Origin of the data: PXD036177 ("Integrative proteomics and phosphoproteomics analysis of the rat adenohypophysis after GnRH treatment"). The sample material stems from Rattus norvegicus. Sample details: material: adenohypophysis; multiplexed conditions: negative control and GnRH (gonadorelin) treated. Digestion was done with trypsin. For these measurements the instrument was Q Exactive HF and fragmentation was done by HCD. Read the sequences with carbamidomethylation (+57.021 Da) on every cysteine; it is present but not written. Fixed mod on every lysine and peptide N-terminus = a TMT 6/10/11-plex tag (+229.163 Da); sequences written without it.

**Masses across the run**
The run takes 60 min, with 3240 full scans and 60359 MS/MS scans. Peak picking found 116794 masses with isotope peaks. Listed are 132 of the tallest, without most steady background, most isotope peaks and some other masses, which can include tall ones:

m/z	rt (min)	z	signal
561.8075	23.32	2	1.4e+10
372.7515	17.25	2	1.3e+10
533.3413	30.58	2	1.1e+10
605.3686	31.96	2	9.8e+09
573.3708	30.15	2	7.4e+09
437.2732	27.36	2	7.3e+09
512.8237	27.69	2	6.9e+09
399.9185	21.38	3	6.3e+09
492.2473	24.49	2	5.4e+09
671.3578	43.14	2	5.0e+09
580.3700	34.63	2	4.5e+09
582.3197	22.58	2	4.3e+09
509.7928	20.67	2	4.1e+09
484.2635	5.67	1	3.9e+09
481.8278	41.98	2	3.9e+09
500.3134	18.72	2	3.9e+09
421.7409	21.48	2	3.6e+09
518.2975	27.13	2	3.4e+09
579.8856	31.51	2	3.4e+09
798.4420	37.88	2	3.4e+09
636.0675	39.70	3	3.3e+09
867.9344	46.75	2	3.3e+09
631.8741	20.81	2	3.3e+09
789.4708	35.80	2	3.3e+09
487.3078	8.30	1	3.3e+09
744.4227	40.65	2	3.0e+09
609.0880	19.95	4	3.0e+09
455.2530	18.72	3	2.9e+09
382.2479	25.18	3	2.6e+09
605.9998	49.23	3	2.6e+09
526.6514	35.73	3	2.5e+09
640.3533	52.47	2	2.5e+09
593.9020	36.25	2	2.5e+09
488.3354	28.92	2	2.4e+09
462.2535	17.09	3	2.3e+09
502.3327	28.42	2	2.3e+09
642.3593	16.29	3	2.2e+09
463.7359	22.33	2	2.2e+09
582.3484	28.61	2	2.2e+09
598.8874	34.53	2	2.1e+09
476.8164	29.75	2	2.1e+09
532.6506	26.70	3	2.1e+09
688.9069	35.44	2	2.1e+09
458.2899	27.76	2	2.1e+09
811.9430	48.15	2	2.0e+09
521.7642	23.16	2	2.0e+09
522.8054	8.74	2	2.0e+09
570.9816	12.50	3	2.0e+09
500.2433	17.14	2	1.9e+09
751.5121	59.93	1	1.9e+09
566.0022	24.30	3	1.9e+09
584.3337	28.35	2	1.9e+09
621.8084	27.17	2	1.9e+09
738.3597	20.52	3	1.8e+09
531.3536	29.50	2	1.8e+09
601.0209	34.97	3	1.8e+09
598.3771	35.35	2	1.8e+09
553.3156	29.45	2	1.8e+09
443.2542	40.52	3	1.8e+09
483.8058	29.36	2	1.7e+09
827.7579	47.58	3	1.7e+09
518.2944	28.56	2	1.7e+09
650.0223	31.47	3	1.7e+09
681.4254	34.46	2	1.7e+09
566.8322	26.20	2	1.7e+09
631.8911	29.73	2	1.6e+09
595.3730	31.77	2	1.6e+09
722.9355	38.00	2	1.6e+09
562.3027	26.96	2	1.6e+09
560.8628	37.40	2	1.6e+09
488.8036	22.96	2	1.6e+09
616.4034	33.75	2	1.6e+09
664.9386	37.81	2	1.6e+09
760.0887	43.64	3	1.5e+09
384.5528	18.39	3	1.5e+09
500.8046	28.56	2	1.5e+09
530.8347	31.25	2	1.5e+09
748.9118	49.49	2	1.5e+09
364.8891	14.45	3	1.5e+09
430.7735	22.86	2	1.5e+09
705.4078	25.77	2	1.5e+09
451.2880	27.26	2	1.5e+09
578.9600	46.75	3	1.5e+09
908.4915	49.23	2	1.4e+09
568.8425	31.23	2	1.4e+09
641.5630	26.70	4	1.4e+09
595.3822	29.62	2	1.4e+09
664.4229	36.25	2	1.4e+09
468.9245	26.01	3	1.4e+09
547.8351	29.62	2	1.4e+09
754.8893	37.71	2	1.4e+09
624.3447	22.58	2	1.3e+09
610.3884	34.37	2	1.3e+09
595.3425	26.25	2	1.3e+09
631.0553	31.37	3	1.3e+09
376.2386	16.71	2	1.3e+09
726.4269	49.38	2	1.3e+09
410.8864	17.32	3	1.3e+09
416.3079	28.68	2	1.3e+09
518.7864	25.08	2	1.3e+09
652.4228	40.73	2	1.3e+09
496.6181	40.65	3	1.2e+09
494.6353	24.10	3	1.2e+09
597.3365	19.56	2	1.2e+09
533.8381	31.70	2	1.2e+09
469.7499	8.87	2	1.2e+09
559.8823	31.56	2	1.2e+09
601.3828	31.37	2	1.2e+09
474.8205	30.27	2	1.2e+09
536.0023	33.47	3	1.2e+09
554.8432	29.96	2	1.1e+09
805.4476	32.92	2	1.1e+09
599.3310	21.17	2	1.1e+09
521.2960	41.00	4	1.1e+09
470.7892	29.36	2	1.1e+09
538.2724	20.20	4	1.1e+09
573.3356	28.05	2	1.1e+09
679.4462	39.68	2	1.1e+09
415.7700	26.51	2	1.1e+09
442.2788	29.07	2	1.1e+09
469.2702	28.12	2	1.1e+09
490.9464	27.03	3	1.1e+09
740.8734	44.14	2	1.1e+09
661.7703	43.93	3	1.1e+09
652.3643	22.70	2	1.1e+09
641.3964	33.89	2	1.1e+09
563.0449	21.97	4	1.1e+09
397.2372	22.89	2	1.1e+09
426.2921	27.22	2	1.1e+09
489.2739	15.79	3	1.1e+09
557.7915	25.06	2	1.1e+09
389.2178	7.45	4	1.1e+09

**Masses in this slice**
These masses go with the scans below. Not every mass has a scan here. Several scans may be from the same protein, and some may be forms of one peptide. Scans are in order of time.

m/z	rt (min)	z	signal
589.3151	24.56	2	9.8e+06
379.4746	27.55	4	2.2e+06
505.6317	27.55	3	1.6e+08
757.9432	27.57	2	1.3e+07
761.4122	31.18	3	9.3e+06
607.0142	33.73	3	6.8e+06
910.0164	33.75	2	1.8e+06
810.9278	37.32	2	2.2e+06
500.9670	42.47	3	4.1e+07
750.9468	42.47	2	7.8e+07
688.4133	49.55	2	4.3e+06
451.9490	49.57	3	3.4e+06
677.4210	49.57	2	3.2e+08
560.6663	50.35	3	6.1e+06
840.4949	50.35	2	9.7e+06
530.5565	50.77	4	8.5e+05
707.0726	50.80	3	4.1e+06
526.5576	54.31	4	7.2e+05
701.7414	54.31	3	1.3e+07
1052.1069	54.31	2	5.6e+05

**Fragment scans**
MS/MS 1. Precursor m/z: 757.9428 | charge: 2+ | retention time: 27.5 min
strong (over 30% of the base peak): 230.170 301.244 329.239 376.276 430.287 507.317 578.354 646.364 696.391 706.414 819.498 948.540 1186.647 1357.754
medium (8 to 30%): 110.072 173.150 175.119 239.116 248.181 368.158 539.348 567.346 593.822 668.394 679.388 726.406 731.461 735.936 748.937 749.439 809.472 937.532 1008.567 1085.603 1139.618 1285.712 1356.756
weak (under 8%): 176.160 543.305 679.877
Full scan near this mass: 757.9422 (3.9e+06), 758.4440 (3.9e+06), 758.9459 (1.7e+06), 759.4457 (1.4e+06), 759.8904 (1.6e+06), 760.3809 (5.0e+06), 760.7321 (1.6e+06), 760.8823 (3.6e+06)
Peak annotations:
110.072 imm. H
230.170 whole tag
239.116 internal-TH
301.244 a1
329.239 b1
368.158 internal-THE
376.276 y1
430.287 b2
507.317 y2
539.348 a3
543.305 y7²⁺
567.346 b3
578.354 y3
593.822 y8²⁺
668.394 a4
696.391 b4
706.414 y4
748.937 prec-H2O²⁺
749.439 prec-H2O²⁺ iso1
809.472 b5
819.498 y5
937.532 b6
948.540 y6
1008.567 b7
1085.603 y7
1139.618 b8
1186.647 y8
Proposed sequence: VTHELQAMK, probability 99%
From: 26S proteasome regulatory subunit 6A (Psmc3, Q63569)

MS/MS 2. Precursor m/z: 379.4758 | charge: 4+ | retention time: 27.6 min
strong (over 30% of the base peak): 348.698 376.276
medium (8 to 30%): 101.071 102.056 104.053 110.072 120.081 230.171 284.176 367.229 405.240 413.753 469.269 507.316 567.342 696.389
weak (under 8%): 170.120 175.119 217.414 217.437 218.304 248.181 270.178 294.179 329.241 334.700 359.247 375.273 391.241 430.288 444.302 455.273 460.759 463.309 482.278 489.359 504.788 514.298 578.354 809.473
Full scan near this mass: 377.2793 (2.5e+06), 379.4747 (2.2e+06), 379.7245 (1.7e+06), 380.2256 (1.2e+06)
The same neutral mass as scan 1, at another charge and at about the same time. Recurring here: that scan's b1, b2, b3, b4, b5, y1, y2 and y3.
Peak annotations:
101.071 imm. Q
102.056 imm. E
104.053 imm. M
110.072 imm. H
230.171 whole tag
284.176 b3²⁺
329.241 b1
348.698 b4²⁺
359.247 y1-NH3
376.276 y1
405.240 b5²⁺
430.288 b2
460.759 b6-NH3²⁺
469.269 b6²⁺
504.788 b7²⁺
507.316 y2
567.342 b3
578.354 y3
696.389 b4
809.473 b5
Proposed sequence: VTHELQAMK, probability 99%
From: 26S proteasome regulatory subunit 6A (Psmc3, Q63569)

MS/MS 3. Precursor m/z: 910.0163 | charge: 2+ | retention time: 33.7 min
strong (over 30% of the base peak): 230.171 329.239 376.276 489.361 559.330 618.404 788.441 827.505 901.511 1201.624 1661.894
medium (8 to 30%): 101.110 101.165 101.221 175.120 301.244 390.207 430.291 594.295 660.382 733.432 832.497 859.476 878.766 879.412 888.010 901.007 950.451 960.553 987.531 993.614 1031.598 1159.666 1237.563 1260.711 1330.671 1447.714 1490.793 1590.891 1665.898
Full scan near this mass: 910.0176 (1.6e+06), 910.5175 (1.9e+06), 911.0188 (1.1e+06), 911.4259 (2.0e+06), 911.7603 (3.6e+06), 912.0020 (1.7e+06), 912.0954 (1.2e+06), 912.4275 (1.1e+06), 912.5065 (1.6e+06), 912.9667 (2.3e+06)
Peak annotations:
230.171 whole tag
301.244 a1
329.239 b1
376.276 y1
430.291 b2
489.361 y2
559.330 b3
618.404 y3
660.382 b4
733.432 y4
788.441 b5
832.497 y5
859.476 b6
901.007 prec-H2O²⁺
901.511 prec-NH3²⁺
960.553 y6
987.531 b7
1031.598 y7
1159.666 y8
1201.624 b9
1260.711 y9
1330.671 b10
1490.793 y11
Proposed sequence: VTETQAQVDELK, probability 99%
From: Vesicle-associated membrane protein 7 (Vamp7, Q9JHW5)

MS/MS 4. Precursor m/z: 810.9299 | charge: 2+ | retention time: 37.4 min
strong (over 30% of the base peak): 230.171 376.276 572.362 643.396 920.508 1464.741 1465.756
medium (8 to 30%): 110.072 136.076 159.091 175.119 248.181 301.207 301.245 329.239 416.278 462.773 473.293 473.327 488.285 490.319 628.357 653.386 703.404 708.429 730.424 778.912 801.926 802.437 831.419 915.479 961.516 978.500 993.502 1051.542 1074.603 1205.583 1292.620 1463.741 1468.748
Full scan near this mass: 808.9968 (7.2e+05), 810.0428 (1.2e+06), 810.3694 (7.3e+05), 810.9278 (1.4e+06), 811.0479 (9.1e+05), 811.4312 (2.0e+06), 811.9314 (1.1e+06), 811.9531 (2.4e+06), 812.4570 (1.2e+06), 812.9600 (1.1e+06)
Peak annotations:
136.076 imm. Y
175.119 y1
230.171 whole tag
301.245 a1
329.239 b1
416.278 b2
488.285 y4
628.357 b4
801.926 prec-H2O²⁺
993.502 y8
1205.583 y10
1292.620 y11
Proposed sequence: VSPDVNYEELAR, probability 70%
From: 26S proteasome regulatory subunit 6A (Psmc3, Q63569), if the peptide is right

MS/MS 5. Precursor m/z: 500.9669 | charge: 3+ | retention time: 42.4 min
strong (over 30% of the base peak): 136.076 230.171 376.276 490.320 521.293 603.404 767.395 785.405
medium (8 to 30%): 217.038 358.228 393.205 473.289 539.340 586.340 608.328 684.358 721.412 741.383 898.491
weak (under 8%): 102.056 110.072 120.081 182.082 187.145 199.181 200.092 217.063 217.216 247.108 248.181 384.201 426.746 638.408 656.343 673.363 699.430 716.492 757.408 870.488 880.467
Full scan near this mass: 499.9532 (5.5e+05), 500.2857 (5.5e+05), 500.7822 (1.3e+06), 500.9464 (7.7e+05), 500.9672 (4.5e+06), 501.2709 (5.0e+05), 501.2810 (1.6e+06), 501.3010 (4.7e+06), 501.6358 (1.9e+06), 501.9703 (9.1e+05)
Peak annotations:
136.076 imm. Y
230.171 whole tag
358.228 b1
376.276 y1
473.289 y2-NH3
490.320 y2
521.293 b2
603.404 y3
684.358 b3
716.492 y4
757.408 a4
767.395 b4-H2O
785.405 b4
870.488 a5
898.491 b5
Proposed sequence: QYYTLLNK, probability 99%
From: G3BP stress granule assembly factor 2 (G3bp2, A0ABK0L449)

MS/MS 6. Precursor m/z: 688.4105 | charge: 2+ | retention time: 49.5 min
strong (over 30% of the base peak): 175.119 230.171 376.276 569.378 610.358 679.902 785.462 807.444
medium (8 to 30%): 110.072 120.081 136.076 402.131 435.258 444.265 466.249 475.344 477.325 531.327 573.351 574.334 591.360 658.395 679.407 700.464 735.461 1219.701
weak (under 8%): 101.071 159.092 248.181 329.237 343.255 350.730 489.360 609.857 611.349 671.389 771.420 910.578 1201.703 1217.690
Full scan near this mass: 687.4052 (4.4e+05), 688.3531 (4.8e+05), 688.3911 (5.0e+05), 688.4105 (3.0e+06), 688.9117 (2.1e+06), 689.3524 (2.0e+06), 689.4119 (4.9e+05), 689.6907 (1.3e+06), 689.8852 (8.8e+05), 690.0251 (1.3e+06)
Peak annotations:
175.119 y1
230.171 whole tag
329.237 b1
444.265 b2
569.378 y5
679.407 prec-H2O²⁺
679.902 prec-NH3²⁺
807.444 b5
1201.703 b9
Proposed sequence: VDILDPALLR + a sodium ion in place of a proton (+21.982 Da) (site open), probability 30%
From: 26S proteasome regulatory subunit 6A (Psmc3, Q63569), if the peptide is right

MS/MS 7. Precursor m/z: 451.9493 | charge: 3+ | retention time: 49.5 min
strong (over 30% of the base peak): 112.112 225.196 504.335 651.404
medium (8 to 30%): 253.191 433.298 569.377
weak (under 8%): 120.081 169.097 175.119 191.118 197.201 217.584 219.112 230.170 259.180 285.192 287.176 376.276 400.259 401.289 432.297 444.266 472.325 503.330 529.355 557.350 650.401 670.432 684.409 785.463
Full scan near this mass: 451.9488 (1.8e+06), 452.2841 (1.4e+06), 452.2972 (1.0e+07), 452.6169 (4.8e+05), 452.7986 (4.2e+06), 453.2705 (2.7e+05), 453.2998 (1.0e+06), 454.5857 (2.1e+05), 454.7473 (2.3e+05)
Peak annotations:
175.119 y1
230.170 whole tag
285.192 y5²⁺
401.289 y3
444.266 b2
472.325 y4
529.355 a3
557.350 b3
569.377 y5
670.432 b4
684.409 y6
785.463 b5
Proposed sequence: VDILDPALLR, probability 90%
From: 26S proteasome regulatory subunit 6A (Psmc3, Q63569)

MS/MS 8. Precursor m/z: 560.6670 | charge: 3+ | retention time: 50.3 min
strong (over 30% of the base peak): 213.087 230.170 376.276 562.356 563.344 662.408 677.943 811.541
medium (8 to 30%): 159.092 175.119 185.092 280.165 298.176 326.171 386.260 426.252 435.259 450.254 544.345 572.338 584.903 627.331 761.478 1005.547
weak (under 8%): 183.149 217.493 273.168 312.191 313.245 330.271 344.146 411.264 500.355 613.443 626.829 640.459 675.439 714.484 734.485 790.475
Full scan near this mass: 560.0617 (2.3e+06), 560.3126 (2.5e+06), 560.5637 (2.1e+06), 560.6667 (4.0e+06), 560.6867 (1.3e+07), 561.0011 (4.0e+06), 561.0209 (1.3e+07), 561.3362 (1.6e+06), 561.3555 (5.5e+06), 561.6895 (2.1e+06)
Peak annotations:
159.092 imm. W
230.170 whole tag
273.168 y2-NH3²⁺
344.146 internal-VED
376.276 y1
450.254 b2
544.345 y2-H2O
562.356 y2
563.344 b3
662.408 b4
675.439 y3
761.478 b5
790.475 y4
1005.547 b7
Proposed sequence: GYIVVEDLWK, probability 99%
From: MICOS complex subunit (Apoo, M0R7V3)

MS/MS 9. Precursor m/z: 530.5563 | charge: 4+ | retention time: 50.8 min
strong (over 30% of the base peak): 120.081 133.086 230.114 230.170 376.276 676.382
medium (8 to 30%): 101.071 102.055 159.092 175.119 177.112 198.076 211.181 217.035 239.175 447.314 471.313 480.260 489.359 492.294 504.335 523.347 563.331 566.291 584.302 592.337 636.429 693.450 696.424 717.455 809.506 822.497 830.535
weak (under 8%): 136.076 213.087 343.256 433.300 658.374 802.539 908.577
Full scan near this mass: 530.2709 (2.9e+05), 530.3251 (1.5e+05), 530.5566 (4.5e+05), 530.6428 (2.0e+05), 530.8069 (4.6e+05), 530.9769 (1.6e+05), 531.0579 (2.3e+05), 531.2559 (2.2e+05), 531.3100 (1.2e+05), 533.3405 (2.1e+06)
Peak annotations:
101.071 imm. Q
120.081 imm. F
230.170 whole tag
343.256 b1
376.276 y1
447.314 y2
471.313 b3
504.335 y3
658.374 y5-H2O
676.382 y5
696.424 b5
809.506 b6
908.577 b7
Proposed sequence: LAGPQLVQM[Oxidation]FIGDGAK, probability 99%
From: 26S proteasome regulatory subunit 6A (Psmc3, Q63569)

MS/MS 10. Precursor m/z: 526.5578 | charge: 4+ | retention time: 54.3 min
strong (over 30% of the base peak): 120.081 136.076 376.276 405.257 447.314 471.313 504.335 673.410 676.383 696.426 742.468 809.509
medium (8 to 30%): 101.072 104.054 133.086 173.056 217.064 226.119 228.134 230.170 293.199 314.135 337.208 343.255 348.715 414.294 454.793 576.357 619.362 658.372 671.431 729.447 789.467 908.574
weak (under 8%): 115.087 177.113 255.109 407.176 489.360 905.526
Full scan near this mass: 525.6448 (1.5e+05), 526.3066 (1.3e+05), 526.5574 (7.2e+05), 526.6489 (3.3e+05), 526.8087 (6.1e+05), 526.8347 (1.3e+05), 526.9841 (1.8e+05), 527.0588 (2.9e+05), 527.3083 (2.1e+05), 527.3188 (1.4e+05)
Compared with scan 9, this peptide measures about 15.99 Da lighter. Recurring here: scan 9's b3, b5, b6, b7, y1, y2, y3 and y5.
Peak annotations:
101.072 imm. Q
104.054 imm. M
120.081 imm. F
173.056 internal-GD
226.119 internal-PQ
228.134 internal-VQ
230.170 whole tag
343.255 b1
376.276 y1
407.176 internal-QMF
414.294 b2
447.314 y2
471.313 b3
504.335 y3
619.362 y4
658.372 y5-H2O
676.383 y5
696.426 b5
789.467 y6
809.509 b6
908.574 b7
Proposed sequence: LAGPQLVQMFIGDGAK, probability 99%
From: 26S proteasome regulatory subunit 6A (Psmc3, Q63569)
Probable co-eluting peptide: IISQAYPEAK (3+, m/z 526.65): y3 576.357, b4 671.431, y4 673.410, b5 742.468, b6 905.526

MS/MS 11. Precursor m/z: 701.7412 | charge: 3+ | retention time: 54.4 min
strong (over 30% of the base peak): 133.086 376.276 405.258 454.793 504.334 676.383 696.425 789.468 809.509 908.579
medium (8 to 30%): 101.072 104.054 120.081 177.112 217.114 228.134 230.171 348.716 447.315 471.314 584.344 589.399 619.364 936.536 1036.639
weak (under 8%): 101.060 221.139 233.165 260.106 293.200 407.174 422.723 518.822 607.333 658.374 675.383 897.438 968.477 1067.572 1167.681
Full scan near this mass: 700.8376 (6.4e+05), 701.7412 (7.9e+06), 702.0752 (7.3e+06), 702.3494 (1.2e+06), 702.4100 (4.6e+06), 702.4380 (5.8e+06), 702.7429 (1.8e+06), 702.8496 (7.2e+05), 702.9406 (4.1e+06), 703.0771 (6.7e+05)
The same neutral mass as scan 10, in a different charge state and at about the same time. Recurring here: that scan's b6, b7, y1, y2, y3, y4, y5 and y6.
Peak annotations:
101.072 imm. Q
104.054 imm. M
120.081 imm. F
228.134 internal-VQ
230.171 whole tag
260.106 internal-QM
376.276 y1
407.174 internal-QMF
447.315 y2
471.314 b3
504.334 y3
619.364 y4
658.374 y5-H2O
676.383 y5
696.425 b5
789.468 y6
809.509 b6
908.579 b7
936.536 y7
1036.639 b8
1067.572 y8
1167.681 b9
Proposed sequence: LAGPQLVQMFIGDGAK, probability 99%
From: 26S proteasome regulatory subunit 6A (Psmc3, Q63569)

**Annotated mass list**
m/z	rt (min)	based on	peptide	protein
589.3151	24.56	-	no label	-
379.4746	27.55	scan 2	VTHELQAMK	Psmc3
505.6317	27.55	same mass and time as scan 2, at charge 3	VTHELQAMK	Psmc3
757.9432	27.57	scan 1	VTHELQAMK	Psmc3
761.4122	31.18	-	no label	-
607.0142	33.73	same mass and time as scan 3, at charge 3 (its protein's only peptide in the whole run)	VTETQAQVDELK	Vamp7 (rests on one peptide)
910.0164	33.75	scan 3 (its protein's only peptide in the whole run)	VTETQAQVDELK	Vamp7 (rests on one peptide)
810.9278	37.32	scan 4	VSPDVNYEELAR (uncertain)	Psmc3, if the peptide is right
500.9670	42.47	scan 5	QYYTLLNK	G3bp2
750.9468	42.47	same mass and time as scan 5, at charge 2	QYYTLLNK	G3bp2
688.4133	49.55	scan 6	VDILDPALLR with a sodium ion in place of a proton (+21.982 Da); the site is not settled (only a guess)	Psmc3, if the peptide is right
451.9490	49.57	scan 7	VDILDPALLR	Psmc3
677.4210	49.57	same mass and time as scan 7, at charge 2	VDILDPALLR	Psmc3
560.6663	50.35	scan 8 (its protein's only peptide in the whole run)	GYIVVEDLWK	Apoo (rests on one peptide)
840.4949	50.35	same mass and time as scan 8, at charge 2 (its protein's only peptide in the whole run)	GYIVVEDLWK	Apoo (rests on one peptide)
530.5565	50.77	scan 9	LAGPQLVQM[Oxidation]FIGDGAK	Psmc3
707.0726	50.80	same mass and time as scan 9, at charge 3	LAGPQLVQM[Oxidation]FIGDGAK	Psmc3
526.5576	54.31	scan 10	LAGPQLVQMFIGDGAK	Psmc3
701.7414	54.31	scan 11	LAGPQLVQMFIGDGAK	Psmc3
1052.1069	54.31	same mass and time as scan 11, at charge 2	LAGPQLVQMFIGDGAK	Psmc3

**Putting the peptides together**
- Scans 1, 2, 7, 9, 10 and 11: 3 peptides of 26S proteasome regulatory subunit 6A (Psmc3, Q63569). These scans cover residues 62-70, 251-266 and 335-344 of its 439 residues. Scans 4 and 6 may belong here too.